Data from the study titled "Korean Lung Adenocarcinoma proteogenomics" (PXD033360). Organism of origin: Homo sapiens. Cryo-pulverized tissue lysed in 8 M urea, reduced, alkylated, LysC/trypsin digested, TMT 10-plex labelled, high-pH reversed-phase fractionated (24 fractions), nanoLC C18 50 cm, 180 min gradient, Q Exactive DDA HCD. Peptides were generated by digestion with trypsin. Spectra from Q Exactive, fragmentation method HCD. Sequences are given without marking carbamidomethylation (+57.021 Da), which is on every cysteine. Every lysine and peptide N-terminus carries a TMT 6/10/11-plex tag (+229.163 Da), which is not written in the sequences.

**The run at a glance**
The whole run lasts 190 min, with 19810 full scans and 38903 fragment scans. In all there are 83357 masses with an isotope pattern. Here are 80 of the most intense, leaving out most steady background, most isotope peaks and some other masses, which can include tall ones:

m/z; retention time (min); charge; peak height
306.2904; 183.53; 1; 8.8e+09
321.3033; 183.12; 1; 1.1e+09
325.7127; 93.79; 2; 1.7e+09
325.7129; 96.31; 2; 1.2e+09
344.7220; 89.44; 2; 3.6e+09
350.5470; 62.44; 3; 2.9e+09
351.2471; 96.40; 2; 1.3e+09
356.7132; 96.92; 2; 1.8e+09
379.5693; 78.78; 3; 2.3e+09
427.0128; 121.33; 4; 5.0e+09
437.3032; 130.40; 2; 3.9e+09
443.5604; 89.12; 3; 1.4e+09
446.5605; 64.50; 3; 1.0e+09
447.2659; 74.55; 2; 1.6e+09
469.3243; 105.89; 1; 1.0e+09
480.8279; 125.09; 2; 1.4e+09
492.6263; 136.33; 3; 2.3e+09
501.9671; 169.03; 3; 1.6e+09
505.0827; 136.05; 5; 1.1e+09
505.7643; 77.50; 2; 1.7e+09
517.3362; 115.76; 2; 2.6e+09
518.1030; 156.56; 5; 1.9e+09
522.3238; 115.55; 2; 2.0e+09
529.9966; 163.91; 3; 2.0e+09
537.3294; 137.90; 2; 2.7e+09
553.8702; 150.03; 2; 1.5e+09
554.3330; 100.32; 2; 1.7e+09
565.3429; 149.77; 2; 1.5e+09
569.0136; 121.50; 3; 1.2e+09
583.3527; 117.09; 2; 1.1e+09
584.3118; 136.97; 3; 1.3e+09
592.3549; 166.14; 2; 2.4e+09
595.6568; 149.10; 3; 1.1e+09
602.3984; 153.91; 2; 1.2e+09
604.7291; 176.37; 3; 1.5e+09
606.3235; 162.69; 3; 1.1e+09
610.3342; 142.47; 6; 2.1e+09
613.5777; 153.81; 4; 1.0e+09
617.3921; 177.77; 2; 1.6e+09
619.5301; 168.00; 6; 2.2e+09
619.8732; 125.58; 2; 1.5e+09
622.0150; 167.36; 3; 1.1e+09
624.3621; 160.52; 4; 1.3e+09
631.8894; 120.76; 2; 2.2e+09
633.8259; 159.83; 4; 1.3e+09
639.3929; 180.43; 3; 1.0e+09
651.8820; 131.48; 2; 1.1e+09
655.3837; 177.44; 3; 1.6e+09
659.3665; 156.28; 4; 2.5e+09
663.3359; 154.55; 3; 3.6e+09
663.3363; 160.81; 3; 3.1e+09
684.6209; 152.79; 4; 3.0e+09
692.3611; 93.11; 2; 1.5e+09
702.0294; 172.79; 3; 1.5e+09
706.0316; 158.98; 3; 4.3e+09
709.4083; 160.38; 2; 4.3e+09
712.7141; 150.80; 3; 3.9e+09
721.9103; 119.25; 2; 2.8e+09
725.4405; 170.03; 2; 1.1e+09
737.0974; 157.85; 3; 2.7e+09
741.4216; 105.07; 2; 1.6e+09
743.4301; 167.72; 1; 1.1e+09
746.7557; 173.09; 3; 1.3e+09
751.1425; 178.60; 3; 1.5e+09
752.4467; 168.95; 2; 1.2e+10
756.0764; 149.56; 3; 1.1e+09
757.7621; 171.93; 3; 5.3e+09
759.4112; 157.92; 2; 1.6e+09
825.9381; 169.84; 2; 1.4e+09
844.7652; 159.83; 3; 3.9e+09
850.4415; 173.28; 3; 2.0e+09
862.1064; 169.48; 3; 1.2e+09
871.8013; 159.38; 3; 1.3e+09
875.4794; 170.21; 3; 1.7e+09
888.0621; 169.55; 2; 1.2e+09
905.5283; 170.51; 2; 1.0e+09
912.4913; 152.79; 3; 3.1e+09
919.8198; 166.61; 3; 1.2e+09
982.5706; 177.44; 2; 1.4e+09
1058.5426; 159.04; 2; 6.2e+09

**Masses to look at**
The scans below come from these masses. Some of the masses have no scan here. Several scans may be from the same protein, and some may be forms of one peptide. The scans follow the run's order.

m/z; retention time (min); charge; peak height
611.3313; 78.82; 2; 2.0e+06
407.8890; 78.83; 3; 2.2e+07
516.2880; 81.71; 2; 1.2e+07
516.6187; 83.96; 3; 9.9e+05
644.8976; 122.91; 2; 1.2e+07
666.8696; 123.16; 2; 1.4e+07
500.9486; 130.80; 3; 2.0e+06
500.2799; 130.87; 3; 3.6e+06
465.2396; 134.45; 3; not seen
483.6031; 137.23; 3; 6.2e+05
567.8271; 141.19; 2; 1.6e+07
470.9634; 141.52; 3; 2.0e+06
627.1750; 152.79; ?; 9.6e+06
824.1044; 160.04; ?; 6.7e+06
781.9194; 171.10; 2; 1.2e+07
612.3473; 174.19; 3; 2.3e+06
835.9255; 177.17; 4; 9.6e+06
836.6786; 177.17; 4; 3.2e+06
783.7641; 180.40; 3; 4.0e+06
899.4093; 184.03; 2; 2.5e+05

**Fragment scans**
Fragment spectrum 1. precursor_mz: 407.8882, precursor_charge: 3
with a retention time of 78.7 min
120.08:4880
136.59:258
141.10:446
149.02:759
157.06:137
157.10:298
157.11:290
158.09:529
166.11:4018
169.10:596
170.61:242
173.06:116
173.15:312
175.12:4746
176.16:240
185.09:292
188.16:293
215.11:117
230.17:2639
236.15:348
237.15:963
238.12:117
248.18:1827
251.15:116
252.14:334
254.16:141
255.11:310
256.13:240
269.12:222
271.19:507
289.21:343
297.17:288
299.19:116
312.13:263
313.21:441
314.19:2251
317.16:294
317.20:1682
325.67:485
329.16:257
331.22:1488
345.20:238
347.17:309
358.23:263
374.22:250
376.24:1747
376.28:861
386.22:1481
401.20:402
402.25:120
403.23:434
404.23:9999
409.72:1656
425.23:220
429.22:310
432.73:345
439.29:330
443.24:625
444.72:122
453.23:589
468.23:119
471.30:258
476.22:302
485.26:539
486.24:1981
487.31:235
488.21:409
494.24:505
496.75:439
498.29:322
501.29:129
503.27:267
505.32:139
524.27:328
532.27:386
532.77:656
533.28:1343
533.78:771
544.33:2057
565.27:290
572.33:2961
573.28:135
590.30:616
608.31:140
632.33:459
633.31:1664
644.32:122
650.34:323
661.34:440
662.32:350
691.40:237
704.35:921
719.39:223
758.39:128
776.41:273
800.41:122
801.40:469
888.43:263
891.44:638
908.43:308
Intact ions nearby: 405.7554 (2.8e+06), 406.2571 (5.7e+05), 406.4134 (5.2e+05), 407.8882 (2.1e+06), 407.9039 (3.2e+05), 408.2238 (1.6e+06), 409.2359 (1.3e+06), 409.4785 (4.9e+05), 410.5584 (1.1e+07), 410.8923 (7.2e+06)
Likeliest peptide: SSPAFGDRR, very high
Source protein: Delta-aminolevulinic acid dehydratase (ALAD, P13716)
Marked peaks: b2 at 404.23, F immonium at 120.08, y1 at 175.12, y2++ at 166.11, b4 at 572.33, intact tag at 230.17, y2-NH3 at 314.19, a4 at 544.33, y4-NH3 at 486.24, a2 at 376.24, b1 at 317.20, y5-NH3 at 633.31, y7++ at 409.72, y2 at 331.22, b2-H2O at 386.22, y6-NH3 at 704.35, b7 at 891.44, int. PA at 169.10, y8++ at 453.23, y4-H2O at 485.26, y1-NH3 at 158.09, y5++ at 325.67, y7-NH3 at 801.40, y5-H2O at 632.33, int. PA-CO at 141.10, y2-H2O at 313.21, int. PAFGD at 488.21, y7-NH3++ at 401.20, a1 at 289.21, y4++ at 252.14, b8++ at 524.27, y5 at 650.34, y3-NH3 at 429.22, int. FGDR at 476.22, int. SP-CO at 157.10, y5-NH3++ at 317.16, int. SP at 185.09, y1-H2O at 157.11, b6 at 776.41, y4 at 503.27, y8-NH3 at 888.43, int. GDR at 329.16, int. SPA at 256.13, a5 at 691.40, b5 at 719.39, b3 at 501.29, y8-NH3++ at 444.72, int. PAFGDR at 644.32, y7-H2O at 800.41, int. SPA-H2O at 238.12, y3-NH3++ at 215.11, int. GD at 173.06

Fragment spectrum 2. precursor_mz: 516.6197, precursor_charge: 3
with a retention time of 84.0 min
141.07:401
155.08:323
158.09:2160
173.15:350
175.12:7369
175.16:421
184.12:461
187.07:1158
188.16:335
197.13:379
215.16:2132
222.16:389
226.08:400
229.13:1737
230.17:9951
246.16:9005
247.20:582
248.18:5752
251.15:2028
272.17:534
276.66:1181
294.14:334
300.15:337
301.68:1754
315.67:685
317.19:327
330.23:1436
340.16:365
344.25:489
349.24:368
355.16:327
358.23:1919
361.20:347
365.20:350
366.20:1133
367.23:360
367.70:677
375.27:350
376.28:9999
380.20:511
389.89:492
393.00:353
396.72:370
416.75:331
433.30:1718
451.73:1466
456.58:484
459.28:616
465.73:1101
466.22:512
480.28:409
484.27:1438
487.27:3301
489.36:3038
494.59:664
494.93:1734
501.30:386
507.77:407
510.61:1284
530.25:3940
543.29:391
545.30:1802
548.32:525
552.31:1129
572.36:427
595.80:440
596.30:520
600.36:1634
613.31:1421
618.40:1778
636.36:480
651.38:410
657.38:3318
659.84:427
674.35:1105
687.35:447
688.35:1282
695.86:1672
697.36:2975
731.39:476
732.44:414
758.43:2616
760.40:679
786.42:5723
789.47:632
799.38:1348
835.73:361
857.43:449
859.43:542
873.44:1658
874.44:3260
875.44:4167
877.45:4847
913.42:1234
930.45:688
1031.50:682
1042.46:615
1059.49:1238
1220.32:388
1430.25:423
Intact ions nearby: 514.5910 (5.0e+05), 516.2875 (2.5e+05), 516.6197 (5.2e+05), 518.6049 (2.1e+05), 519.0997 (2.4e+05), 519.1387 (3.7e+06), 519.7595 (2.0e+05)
Likeliest peptide: RDEEGNEIK, very high
Source protein: RNA polymerase-associated protein LEO1 (LEO1, Q8WVC0)
Marked peaks: y1 at 376.28, intact tag at 230.17, b7++ at 530.25, y2 at 489.36, b2++ at 251.15, y3 at 618.40, b2-NH3 at 484.27, b3-NH3 at 613.31, b5-NH3 at 799.38, precursor-H2O+++ at 510.61, b7 at 1059.49, b6-NH3 at 913.42, b6++ at 465.73, b6 at 930.45, b3++ at 315.67, a7 at 1031.50, y5 at 789.47, b7-NH3 at 1042.46, b4++ at 380.20, y4 at 732.44, b2 at 501.30

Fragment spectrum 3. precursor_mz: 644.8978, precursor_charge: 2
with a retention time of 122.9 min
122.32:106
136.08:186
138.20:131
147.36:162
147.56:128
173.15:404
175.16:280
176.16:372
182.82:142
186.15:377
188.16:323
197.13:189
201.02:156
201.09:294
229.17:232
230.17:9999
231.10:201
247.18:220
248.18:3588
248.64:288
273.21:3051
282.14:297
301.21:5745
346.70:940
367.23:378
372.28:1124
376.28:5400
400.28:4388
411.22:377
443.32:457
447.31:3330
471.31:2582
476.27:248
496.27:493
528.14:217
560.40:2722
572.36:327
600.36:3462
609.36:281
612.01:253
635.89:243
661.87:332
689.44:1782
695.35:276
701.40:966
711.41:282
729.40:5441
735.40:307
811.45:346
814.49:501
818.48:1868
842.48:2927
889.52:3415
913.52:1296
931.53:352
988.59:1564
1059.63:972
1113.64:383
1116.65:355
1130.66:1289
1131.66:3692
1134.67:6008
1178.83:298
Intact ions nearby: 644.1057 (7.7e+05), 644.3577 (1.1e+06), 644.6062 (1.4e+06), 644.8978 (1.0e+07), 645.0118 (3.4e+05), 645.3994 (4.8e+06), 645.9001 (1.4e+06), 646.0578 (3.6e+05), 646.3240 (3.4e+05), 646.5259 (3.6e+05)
Likeliest peptide: AVAEELAK, very high
Source protein: FAST kinase domain-containing protein 4 (TBRG4, Q969Z0)
Marked peaks: intact tag at 230.17, b1 at 301.21, b5 at 729.40, y1 at 376.28, b2 at 400.28, b4 at 600.36, y6 at 889.52, y2 at 447.31, a1 at 273.21, b6 at 842.48, y3 at 560.40, b3 at 471.31, y5 at 818.48, y4 at 689.44, y7 at 988.59, b7 at 913.52, a2 at 372.28, a5 at 701.40, a6 at 814.49, a3 at 443.32, a4 at 572.36, int. AE at 201.09, precursor-H2O++ at 635.89

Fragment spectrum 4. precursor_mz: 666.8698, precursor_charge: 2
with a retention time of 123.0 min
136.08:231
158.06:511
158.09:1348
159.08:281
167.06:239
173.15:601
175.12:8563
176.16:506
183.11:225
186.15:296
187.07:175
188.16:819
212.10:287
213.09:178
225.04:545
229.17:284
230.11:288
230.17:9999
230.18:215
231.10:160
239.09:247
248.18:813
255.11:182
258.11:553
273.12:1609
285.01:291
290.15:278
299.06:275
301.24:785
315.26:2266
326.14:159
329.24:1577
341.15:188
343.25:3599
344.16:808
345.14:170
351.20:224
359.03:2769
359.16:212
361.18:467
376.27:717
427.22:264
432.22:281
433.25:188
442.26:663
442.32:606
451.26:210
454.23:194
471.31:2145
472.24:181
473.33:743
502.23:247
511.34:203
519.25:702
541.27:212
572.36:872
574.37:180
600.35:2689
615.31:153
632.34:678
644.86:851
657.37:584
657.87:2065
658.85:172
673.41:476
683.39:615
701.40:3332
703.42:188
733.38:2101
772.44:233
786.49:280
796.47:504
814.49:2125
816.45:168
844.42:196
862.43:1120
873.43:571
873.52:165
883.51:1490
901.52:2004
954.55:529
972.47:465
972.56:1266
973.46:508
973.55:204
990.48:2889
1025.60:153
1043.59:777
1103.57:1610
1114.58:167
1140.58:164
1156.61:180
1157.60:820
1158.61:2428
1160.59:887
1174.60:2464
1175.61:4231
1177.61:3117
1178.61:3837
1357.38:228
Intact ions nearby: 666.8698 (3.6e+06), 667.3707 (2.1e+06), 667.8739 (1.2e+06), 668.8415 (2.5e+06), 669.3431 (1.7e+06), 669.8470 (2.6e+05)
Likeliest peptide: LQETLSAADR, very high
Source protein: DNA-dependent protein kinase catalytic subunit (PRKDC, P78527)
Marked peaks: intact tag at 230.17, y1 at 175.12, b1 at 343.25, b4 at 701.40, y9 at 990.48, b3 at 600.35, b9 at 1158.61, a1 at 315.26, b2 at 471.31, b5 at 814.49, y7 at 733.38, precursor-H2O++ at 657.87, b6 at 901.52, y2-NH3 at 273.12, b6-H2O at 883.51, y1-NH3 at 158.09, b7 at 972.56, y8 at 862.43, a3 at 572.36, y3-NH3 at 344.16, b8 at 1043.59, y5 at 519.25, y6 at 632.34, b4-H2O at 683.39, int. QE at 258.11, b7-H2O at 954.55, y9-NH3 at 973.46, b5-H2O at 796.47, a4 at 673.41, y3 at 361.18, y9-H2O at 972.47, int. SAA at 230.11, int. SAA-H2O at 212.10, int. SA at 159.08, y4 at 432.22, a5 at 786.49, y2 at 290.15, y5-NH3 at 502.23, int. QET at 359.16, y8-H2O at 844.42, int. QET-H2O at 341.15, int. QETL at 472.24, int. ET-H2O at 213.09, int. AD at 187.07, int. SAAD at 345.14, a6 at 873.52, int. ET at 231.10, y6-NH3 at 615.31

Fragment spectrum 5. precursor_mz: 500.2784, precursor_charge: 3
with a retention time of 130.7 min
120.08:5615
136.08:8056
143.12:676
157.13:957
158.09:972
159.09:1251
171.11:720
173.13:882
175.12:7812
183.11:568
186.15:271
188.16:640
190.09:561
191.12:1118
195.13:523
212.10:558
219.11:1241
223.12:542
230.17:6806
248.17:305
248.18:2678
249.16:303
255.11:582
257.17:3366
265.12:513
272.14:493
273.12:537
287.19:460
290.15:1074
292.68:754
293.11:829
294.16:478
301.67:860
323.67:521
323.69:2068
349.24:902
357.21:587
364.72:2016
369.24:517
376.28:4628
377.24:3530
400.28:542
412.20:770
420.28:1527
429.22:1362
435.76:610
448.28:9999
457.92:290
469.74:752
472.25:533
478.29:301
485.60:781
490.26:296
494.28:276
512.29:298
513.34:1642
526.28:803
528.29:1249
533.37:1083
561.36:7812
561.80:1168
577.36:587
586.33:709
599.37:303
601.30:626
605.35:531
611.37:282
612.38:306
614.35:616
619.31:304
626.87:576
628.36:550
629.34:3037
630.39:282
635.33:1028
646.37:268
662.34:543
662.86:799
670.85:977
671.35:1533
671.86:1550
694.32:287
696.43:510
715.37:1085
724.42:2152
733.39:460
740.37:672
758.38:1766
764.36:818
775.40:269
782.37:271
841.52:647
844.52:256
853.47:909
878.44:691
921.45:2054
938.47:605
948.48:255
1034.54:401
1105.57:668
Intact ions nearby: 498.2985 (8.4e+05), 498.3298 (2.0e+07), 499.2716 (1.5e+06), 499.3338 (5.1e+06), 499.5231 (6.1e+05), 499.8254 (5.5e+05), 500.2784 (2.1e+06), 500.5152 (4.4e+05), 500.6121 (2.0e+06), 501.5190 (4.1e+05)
Likeliest peptide: FAIYETVRDR, very high
Source protein: Mitochondrial dicarboxylate carrier (SLC25A10, Q9UBX3)
Marked peaks: b2 at 448.28, Y immonium at 136.08, y1 at 175.12, b3 at 561.36, intact tag at 230.17, F immonium at 120.08, b1 at 377.24, y5-NH3 at 629.34, b4 at 724.42, y5++ at 323.69, y7-NH3 at 921.45, y6-NH3 at 758.38, a2 at 420.28, y3-NH3 at 429.22, y4-NH3 at 528.29, y9++ at 561.80, a3 at 533.37, y2 at 290.15, y1-NH3 at 158.09, b5 at 853.47, a1 at 349.24, int. YE at 293.11, y8++ at 526.28, b9++ at 662.86, y7++ at 469.74, y9-NH3 at 1105.57, y7 at 938.47, y5-H2O at 628.36, y2-NH3 at 273.12, int. TVRD at 472.25, b8++ at 605.35, int. YE-CO at 265.12, a4 at 696.43, y2-H2O at 272.14, y8-NH3 at 1034.54, precursor-H2O+++ at 494.28, y6 at 775.40, y5 at 646.37

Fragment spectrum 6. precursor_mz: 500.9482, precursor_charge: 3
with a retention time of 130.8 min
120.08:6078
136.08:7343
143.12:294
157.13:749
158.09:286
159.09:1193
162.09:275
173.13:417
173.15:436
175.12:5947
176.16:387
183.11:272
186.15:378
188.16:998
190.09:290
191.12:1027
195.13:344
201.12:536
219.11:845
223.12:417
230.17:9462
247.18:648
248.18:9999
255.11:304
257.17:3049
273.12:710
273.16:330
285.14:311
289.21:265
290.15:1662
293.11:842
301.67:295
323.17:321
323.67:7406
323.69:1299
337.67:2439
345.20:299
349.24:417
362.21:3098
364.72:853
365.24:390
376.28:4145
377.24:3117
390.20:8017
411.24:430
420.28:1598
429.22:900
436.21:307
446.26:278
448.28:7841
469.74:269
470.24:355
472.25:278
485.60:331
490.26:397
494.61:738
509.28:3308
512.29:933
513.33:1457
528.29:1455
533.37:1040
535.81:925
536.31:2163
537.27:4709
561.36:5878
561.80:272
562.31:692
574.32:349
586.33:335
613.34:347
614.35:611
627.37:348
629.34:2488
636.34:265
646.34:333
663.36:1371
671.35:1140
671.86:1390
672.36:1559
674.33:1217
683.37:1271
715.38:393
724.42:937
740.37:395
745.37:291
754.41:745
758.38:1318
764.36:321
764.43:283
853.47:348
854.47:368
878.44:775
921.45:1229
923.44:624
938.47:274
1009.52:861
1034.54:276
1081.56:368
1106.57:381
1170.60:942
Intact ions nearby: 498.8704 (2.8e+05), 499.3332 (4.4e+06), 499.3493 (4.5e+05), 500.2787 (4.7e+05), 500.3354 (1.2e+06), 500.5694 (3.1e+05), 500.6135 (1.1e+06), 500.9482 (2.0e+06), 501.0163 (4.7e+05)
Likeliest peptide: FAIYETVRDR via the M+2 peak, very high
Source protein: Mitochondrial dicarboxylate carrier (SLC25A10, Q9UBX3)
Marked peaks: intact tag at 230.17, b2 at 448.28, Y immonium at 136.08, F immonium at 120.08, y1 at 175.12, b3 at 561.36, b1 at 377.24, y5-NH3 at 629.34, y2 at 290.15, a2 at 420.28, y4-NH3 at 528.29, y6-NH3 at 758.38, y5++ at 323.69, y7-NH3 at 921.45, a3 at 533.37, b4 at 724.42, y3-NH3 at 429.22, precursor-NH3+++ at 494.61, y2-NH3 at 273.12, y9++ isotope at 562.31, a1 at 349.24, b5 isotope at 854.47, y7++ isotope at 470.24, b5 at 853.47, y4++ at 273.16, y1-NH3 at 158.09, int. TVRD at 472.25, y8-NH3 at 1034.54, y7 at 938.47, y9++ at 561.80, y7++ at 469.74

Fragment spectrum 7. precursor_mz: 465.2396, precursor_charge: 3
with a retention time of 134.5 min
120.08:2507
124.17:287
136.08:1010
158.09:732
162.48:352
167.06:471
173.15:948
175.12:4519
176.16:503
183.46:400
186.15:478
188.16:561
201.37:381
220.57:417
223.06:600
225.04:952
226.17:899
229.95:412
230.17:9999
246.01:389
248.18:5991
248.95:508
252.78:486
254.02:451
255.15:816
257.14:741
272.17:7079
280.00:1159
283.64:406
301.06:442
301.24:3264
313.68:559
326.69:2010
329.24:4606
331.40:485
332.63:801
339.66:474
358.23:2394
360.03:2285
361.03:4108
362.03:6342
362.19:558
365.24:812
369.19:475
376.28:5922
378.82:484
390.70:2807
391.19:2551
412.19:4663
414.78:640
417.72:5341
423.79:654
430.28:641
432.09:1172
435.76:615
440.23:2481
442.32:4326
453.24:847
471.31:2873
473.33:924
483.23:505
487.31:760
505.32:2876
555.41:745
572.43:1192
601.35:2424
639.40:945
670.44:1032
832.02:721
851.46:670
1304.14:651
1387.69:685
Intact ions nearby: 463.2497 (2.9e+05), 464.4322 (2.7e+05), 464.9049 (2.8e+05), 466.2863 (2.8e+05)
Likeliest peptide: unassigned

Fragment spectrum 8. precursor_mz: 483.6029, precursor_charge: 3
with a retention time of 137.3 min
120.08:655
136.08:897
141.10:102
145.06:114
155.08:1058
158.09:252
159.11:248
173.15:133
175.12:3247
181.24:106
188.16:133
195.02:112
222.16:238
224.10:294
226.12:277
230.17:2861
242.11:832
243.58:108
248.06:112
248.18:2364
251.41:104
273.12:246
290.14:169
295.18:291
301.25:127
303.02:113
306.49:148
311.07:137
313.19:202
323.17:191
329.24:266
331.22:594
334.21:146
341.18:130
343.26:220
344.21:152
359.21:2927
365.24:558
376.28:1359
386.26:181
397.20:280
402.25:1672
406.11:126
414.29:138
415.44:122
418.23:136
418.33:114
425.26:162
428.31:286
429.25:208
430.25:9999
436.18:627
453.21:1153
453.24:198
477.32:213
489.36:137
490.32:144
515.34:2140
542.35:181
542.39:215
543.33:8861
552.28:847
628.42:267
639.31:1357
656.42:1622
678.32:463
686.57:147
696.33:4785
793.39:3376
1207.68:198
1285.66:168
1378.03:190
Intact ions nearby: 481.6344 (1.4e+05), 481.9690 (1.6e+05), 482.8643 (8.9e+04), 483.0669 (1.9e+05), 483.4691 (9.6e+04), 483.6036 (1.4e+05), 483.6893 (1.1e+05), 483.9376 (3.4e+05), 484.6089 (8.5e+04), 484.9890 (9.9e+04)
Likeliest peptide: EAIIPGSVYDR, very high
Source protein: Regulator of nonsense transcripts 1 (UPF1, Q92900)
Marked peaks: b2 at 430.25, b3 at 543.33, y6 at 696.33, y7 at 793.39, y1 at 175.12, b1 at 359.21, intact tag at 230.17, a3 at 515.34, a2 at 402.25, b4 at 656.42, y5 at 639.31, y3 at 453.21, int. PG at 155.08, Y immonium at 136.08, y4 at 552.28, int. PGS at 242.11, y3-NH3 at 436.18, a1 at 331.22, y6-H2O at 678.32, int. PGS-H2O at 224.10, y7++ at 397.20, a4 at 628.42, y1-NH3 at 158.09, y2-NH3 at 273.12, y2 at 290.14, int. PGSV at 341.18, int. GS at 145.06

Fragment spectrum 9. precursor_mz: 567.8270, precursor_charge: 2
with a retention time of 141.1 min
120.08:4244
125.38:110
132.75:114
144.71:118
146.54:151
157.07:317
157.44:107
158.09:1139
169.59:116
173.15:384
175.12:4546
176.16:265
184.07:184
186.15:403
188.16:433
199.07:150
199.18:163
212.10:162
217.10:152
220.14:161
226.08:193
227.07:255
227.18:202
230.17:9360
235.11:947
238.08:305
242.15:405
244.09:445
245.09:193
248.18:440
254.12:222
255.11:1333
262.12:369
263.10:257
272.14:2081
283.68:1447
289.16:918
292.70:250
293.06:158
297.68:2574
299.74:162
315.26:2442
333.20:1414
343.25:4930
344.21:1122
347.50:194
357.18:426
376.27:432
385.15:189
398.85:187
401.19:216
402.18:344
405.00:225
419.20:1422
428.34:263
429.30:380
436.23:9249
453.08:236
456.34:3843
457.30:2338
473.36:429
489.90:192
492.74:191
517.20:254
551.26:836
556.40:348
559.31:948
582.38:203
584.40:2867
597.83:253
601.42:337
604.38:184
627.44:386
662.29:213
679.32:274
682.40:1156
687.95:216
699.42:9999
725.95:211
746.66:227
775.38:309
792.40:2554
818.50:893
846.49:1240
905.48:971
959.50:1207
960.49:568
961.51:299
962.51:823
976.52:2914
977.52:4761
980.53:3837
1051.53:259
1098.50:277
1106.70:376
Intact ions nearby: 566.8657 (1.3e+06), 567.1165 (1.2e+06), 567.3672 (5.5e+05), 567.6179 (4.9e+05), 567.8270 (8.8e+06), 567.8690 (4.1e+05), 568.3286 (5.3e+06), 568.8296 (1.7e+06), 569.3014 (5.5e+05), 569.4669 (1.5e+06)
Likeliest peptide: LLQDFNR, very high
Source protein: DNA-dependent protein kinase catalytic subunit (PRKDC, P78527)
Marked peaks: b4 at 699.42, intact tag at 230.17, y3 at 436.23, b1 at 343.25, y1 at 175.12, F immonium at 120.08, b2 at 456.34, b3 at 584.40, y6 at 792.40, a1 at 315.26, y2-NH3 at 272.14, y3-NH3 at 419.20, b5 at 846.49, b4-NH3 at 682.40, y1-NH3 at 158.09, precursor-NH3++ at 559.31, int. DF-CO at 235.11, y2 at 289.16, a5 at 818.50, y4 at 551.26, int. QD at 244.09, int. LQD at 357.18, int. LQ at 242.15, int. FN at 262.12, a3 at 556.40, y6-NH3 at 775.38, y5 at 679.32, a2 at 428.34, int. DF at 263.10, y5-NH3 at 662.29

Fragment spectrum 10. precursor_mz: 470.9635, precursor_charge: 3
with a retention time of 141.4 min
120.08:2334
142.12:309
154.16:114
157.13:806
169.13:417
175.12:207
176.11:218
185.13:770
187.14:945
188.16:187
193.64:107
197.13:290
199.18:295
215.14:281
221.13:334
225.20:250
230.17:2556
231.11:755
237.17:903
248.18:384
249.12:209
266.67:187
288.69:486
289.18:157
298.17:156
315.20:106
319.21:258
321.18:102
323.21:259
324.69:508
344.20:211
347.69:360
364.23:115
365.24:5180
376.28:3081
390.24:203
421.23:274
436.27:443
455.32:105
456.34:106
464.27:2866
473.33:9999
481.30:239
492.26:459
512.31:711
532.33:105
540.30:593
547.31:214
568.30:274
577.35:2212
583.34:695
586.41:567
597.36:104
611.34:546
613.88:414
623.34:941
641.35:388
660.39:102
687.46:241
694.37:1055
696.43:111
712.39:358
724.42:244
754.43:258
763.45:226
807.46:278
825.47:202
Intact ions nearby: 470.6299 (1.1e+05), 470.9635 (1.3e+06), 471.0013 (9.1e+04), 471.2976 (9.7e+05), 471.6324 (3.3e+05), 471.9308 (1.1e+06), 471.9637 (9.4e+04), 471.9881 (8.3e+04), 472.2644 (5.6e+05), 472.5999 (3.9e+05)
Likeliest peptide: IAYFTLPK, very high
Source protein: Regulator of nonsense transcripts 1 (UPF1, Q92900)
Marked peaks: y2 at 473.33, y1 at 376.28, intact tag at 230.17, F immonium at 120.08, b3 at 577.35, int. TL-CO at 187.14, y2++ at 237.17, int. FT-H2O at 231.11, y3 at 586.41, int. FT-CO at 221.13, int. TL-H2O at 197.13, int. TL at 215.14, b5-H2O at 807.46, b4 at 724.42, y4 at 687.46, int. FT at 249.12, b5 at 825.47, a4 at 696.43, y2-H2O at 455.32

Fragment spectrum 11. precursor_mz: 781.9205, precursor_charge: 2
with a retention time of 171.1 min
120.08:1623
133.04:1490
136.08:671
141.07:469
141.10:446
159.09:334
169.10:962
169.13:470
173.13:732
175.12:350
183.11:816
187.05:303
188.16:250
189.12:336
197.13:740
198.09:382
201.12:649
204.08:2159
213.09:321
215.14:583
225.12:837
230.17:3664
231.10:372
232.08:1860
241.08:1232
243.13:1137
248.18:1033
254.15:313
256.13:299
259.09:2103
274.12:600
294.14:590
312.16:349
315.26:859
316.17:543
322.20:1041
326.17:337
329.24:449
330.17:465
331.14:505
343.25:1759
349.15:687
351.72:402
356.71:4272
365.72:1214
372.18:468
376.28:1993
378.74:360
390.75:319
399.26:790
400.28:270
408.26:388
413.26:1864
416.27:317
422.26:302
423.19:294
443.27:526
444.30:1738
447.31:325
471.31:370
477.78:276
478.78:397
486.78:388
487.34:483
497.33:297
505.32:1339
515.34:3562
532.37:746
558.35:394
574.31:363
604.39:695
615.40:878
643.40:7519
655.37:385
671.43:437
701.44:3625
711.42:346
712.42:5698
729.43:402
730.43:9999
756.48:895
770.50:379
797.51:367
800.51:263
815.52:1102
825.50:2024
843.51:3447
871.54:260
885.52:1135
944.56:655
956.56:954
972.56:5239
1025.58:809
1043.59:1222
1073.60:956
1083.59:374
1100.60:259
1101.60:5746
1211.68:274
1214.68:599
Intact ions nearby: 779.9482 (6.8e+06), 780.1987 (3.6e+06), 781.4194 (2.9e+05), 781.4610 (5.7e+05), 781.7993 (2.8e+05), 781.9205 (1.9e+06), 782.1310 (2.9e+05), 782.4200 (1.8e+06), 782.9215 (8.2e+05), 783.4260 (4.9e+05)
Likeliest peptide: ITAQSIEELCAV, very high
Source protein: DNA-dependent protein kinase catalytic subunit (PRKDC, P78527)
Marked peaks: b5 at 730.43, b4 at 643.40, b8 at 1101.60, b5-H2O at 712.42, b7 at 972.56, intact tag at 230.17, b3 at 515.34, b6 at 843.51, int. CA-CO at 204.08, int. EE at 259.09, b6-H2O at 825.50, int. CA at 232.08, b1 at 343.25, b2 at 444.30, C(cam) immonium at 133.04, int. EE-H2O at 241.08, int. IE at 243.13, a6 at 815.52, a8 at 1073.60, a4 at 615.40, a1 at 315.26, int. IE-H2O at 225.12, int. SI-H2O at 183.11, int. SI-CO at 173.13, y3 at 349.15, a7 at 944.56, int. SI at 201.12, int. LC at 274.12, b9 at 1214.68, int. IE-CO at 215.14, y3-H2O at 331.14, a3 at 487.34, int. IEE at 372.18, int. SIE at 330.17, b8-H2O at 1083.59, int. EE-CO at 231.10, int. SIE-H2O at 312.16, y2 at 189.12, b3-H2O at 497.33

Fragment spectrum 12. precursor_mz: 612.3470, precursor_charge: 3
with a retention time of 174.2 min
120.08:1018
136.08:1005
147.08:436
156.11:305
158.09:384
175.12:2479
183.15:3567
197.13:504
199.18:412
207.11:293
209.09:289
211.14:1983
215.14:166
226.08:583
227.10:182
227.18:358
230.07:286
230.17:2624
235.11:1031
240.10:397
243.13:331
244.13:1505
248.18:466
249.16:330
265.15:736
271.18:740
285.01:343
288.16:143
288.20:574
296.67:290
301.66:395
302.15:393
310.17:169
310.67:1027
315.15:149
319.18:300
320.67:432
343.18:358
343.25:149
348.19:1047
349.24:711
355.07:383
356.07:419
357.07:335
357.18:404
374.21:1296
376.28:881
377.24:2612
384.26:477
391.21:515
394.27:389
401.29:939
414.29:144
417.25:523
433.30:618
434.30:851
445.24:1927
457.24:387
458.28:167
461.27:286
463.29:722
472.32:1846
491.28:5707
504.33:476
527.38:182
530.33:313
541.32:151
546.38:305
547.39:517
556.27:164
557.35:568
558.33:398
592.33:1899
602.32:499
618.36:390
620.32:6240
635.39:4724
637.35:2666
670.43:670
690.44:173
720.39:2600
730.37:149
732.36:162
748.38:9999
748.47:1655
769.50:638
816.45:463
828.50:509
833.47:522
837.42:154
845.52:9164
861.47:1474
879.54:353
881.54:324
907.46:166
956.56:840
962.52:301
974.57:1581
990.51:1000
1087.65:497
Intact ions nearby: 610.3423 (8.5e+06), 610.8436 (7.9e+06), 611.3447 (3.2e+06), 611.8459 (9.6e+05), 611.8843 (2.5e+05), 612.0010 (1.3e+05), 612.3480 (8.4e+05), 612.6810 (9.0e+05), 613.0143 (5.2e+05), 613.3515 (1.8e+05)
Likeliest peptide: FNEQIEPIYALLR, very high
Source protein: General transcription factor IIE subunit 1 (GTF2E1, P29083)
Marked peaks: b4 at 748.38, y7 at 845.52, b3 at 620.32, b2 at 491.28, y5 at 635.39, int. PI-CO at 183.15, intact tag at 230.17, b1 at 377.24, a4 at 720.39, y1 at 175.12, int. PI at 211.14, int. PIYA at 445.24, a3 at 592.33, y4 at 472.32, y6 at 748.47, y8 at 974.57, b5 at 861.47, int. PIY at 374.21, int. IYA at 348.19, int. YA at 235.11, F immonium at 120.08, Y immonium at 136.08, b6 at 990.51, y3 at 401.29, y8-H2O at 956.56, y2-NH3 at 271.18, a2 at 463.29, a1 at 349.24, y2 at 288.20, a5 at 833.47, y7-NH3 at 828.50, b3-H2O at 602.32, y9 at 1087.65, y3-NH3 at 384.26, int. LL-CO at 199.18, int. PIYAL at 558.33, y5-NH3 at 618.36, y1-NH3 at 158.09, int. LL at 227.18, int. IE at 243.13, a6 at 962.52, int. YA-CO at 207.11, int. EP-H2O at 209.09, int. IYAL at 461.27, int. EP at 227.10, int. IE-CO at 215.14, b4-H2O at 730.37

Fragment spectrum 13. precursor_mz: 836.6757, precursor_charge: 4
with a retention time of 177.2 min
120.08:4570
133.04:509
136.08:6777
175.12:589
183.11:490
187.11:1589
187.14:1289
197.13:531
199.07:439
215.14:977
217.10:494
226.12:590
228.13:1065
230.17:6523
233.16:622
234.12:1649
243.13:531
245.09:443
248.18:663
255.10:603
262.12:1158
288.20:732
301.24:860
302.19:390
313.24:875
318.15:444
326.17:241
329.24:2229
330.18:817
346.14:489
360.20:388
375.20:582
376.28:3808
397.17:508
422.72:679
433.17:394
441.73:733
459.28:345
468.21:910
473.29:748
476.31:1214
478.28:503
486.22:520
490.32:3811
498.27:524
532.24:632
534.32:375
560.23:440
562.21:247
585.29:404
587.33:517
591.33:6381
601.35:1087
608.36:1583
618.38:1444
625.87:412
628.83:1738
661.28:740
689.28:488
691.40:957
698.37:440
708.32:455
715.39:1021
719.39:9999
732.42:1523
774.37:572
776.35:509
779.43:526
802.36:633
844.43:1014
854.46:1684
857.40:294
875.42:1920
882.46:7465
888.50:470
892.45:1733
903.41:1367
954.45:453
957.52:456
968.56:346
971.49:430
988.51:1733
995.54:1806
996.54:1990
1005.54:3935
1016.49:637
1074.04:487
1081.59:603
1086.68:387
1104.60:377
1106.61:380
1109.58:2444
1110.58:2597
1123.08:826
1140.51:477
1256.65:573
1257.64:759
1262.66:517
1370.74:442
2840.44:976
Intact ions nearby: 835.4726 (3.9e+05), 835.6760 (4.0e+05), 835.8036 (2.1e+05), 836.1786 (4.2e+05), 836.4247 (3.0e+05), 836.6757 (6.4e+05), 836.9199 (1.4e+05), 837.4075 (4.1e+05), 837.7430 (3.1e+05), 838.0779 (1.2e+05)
Likeliest peptide: VFDQYLNFITLEDDM[Oxidation]FVLCNQNK via the M+3 peak, very high
Source protein: Sec1 family domain-containing protein 1 (SCFD1, Q8WVM8)
Marked peaks: b4 at 719.39, b5 at 882.46, Y immonium at 136.08, intact tag at 230.17, b3 at 591.33, F immonium at 120.08, y6 at 1005.54, y2 at 490.32, y1 at 376.28, b7 isotope at 1110.58, b7 at 1109.58, b1 at 329.24, b6 isotope at 996.54, y5-NH3 at 875.42, b6 at 995.54, y5 at 892.45, y6-NH3 at 988.51, a5 at 854.46, int. NF-CO at 234.12, y4 at 732.42, y3 at 618.38, int. IT-CO at 187.14, b2 at 476.31, int. NF at 262.12, y3-NH3 at 601.35, int. LN at 228.13, y4-NH3 at 715.39, int. IT at 215.14, a4 at 691.40, a1 at 301.24, y2-NH3 at 473.29, a7 at 1081.59, int. LNF at 375.20, b8 at 1256.65, int. LE at 243.13, int. IT-H2O at 197.13, C(cam) immonium at 133.04, y7 at 1104.60

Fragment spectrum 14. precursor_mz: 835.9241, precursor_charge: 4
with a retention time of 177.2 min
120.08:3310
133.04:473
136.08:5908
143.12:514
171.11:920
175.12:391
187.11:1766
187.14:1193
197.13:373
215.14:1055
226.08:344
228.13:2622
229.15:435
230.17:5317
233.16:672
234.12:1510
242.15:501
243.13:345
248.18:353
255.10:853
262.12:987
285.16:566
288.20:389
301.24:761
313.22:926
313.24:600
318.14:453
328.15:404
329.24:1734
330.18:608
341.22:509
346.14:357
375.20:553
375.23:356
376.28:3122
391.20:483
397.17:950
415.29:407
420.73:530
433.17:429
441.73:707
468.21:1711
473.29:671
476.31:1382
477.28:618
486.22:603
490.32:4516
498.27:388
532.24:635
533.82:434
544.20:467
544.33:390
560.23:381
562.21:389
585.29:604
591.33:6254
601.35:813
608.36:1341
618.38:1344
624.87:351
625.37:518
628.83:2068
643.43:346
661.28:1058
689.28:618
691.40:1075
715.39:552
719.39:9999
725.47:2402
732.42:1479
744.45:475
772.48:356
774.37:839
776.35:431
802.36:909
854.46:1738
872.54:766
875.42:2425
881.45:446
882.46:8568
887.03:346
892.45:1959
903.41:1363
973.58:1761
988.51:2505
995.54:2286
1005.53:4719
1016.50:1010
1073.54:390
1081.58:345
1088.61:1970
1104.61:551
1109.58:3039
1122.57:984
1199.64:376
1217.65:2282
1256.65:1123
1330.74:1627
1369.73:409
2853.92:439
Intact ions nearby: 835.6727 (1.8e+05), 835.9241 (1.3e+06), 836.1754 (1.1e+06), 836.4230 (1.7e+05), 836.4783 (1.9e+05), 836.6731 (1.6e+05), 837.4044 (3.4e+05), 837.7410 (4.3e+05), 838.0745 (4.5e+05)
Likeliest peptide: VFDQYLNFITLEDDM[Oxidation]FVLCNQNK, very high
Source protein: Sec1 family domain-containing protein 1 (SCFD1, Q8WVM8)
Marked peaks: b4 at 719.39, b5 at 882.46, b3 at 591.33, Y immonium at 136.08, intact tag at 230.17, y6 at 1005.53, y2 at 490.32, F immonium at 120.08, y1 at 376.28, b7 at 1109.58, int. LN at 228.13, y6-NH3 at 988.51, y5-NH3 at 875.42, b6 at 995.54, y5 at 892.45, a5 at 854.46, b1 at 329.24, int. NF-CO at 234.12, y4 at 732.42, b2 at 476.31, y3 at 618.38, int. IT-CO at 187.14, b8 at 1256.65, a4 at 691.40, int. IT at 215.14, int. NF at 262.12, y3-NH3 at 601.35, a1 at 301.24, y2-NH3 at 473.29, int. LNF at 375.20, y4-NH3 at 715.39, y7 at 1104.61, int. YLN at 391.20, C(cam) immonium at 133.04, b9 at 1369.73, int. IT-H2O at 197.13, a7 at 1081.58, int. LE at 243.13

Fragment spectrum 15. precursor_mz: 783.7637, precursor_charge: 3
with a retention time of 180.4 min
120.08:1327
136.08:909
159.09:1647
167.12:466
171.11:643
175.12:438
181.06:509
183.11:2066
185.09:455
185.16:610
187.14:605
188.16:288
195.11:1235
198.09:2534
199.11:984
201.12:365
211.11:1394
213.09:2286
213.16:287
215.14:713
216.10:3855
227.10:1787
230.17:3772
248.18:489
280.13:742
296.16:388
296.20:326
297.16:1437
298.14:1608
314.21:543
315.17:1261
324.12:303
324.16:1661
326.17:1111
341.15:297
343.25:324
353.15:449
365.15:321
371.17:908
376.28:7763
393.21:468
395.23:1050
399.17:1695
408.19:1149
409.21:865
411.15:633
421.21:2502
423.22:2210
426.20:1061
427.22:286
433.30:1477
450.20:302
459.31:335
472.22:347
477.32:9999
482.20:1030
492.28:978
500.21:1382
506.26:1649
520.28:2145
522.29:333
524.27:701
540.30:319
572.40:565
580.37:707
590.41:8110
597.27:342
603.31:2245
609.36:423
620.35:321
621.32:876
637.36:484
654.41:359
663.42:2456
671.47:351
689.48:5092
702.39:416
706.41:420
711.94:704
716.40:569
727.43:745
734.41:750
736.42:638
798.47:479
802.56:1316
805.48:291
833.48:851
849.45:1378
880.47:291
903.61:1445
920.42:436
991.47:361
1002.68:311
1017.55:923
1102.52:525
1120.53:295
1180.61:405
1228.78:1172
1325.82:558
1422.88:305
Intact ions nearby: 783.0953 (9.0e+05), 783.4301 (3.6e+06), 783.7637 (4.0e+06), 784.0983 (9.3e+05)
Likeliest peptide: LEETFPAYLQEAFFGK via the M+1 peak, high
Source protein: Histone-lysine N-methyltransferase 2C (KMT2C, Q8NEZ4)
Marked peaks: y1 at 376.28, intact tag at 230.17, y2 at 433.30, b5 at 849.45, F immonium at 120.08, b7 at 1017.55, Y immonium at 136.08, y4 at 727.43, y3 at 580.37, y5 at 798.47, b4 at 702.39, b8 at 1180.61, b1 at 343.25

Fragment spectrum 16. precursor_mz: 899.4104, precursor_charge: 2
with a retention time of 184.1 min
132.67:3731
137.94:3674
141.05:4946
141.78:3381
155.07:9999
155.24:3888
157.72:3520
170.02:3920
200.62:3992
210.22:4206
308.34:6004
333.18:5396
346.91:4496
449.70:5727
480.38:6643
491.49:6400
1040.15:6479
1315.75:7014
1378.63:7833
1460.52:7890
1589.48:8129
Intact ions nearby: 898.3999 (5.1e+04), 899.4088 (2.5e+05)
Likeliest peptide: unassigned

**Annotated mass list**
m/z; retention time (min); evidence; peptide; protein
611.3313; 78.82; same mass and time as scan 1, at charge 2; SSPAFGDRR; ALAD
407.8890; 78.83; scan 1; SSPAFGDRR; ALAD
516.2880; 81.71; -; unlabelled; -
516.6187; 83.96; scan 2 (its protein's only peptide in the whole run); RDEEGNEIK; LEO1 (rests on one peptide)
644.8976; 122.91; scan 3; AVAEELAK; TBRG4
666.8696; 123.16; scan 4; LQETLSAADR; PRKDC
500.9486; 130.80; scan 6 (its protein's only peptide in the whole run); FAIYETVRDR via the M+2 peak; SLC25A10 (rests on one peptide)
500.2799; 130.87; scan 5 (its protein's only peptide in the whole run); FAIYETVRDR; SLC25A10 (rests on one peptide)
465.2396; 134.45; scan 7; unlabelled; -
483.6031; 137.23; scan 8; EAIIPGSVYDR; UPF1
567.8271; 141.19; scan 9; LLQDFNR; PRKDC
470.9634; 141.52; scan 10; IAYFTLPK; UPF1
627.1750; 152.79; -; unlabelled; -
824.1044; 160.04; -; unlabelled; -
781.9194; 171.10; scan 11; ITAQSIEELCAV; PRKDC
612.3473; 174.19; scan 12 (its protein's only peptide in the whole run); FNEQIEPIYALLR; GTF2E1 (rests on one peptide)
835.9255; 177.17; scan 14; VFDQYLNFITLEDDM[Oxidation]FVLCNQNK; SCFD1
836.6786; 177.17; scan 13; VFDQYLNFITLEDDM[Oxidation]FVLCNQNK via the M+3 peak; SCFD1
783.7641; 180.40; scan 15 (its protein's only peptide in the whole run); LEETFPAYLQEAFFGK via the M+1 peak; KMT2C (rests on one peptide)
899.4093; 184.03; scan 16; unlabelled; -

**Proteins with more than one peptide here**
- Scans 4, 9 and 11: 3 peptides of DNA-dependent protein kinase catalytic subunit (PRKDC, P78527). These scans cover residues 15-24, 1423-1434 and 2836-2842 of its 4128 residues.
- Scans 8 and 10: 2 peptides of Regulator of nonsense transcripts 1 (UPF1, Q92900). These scans cover residues 342-349 and 950-960 of its 1129 residues.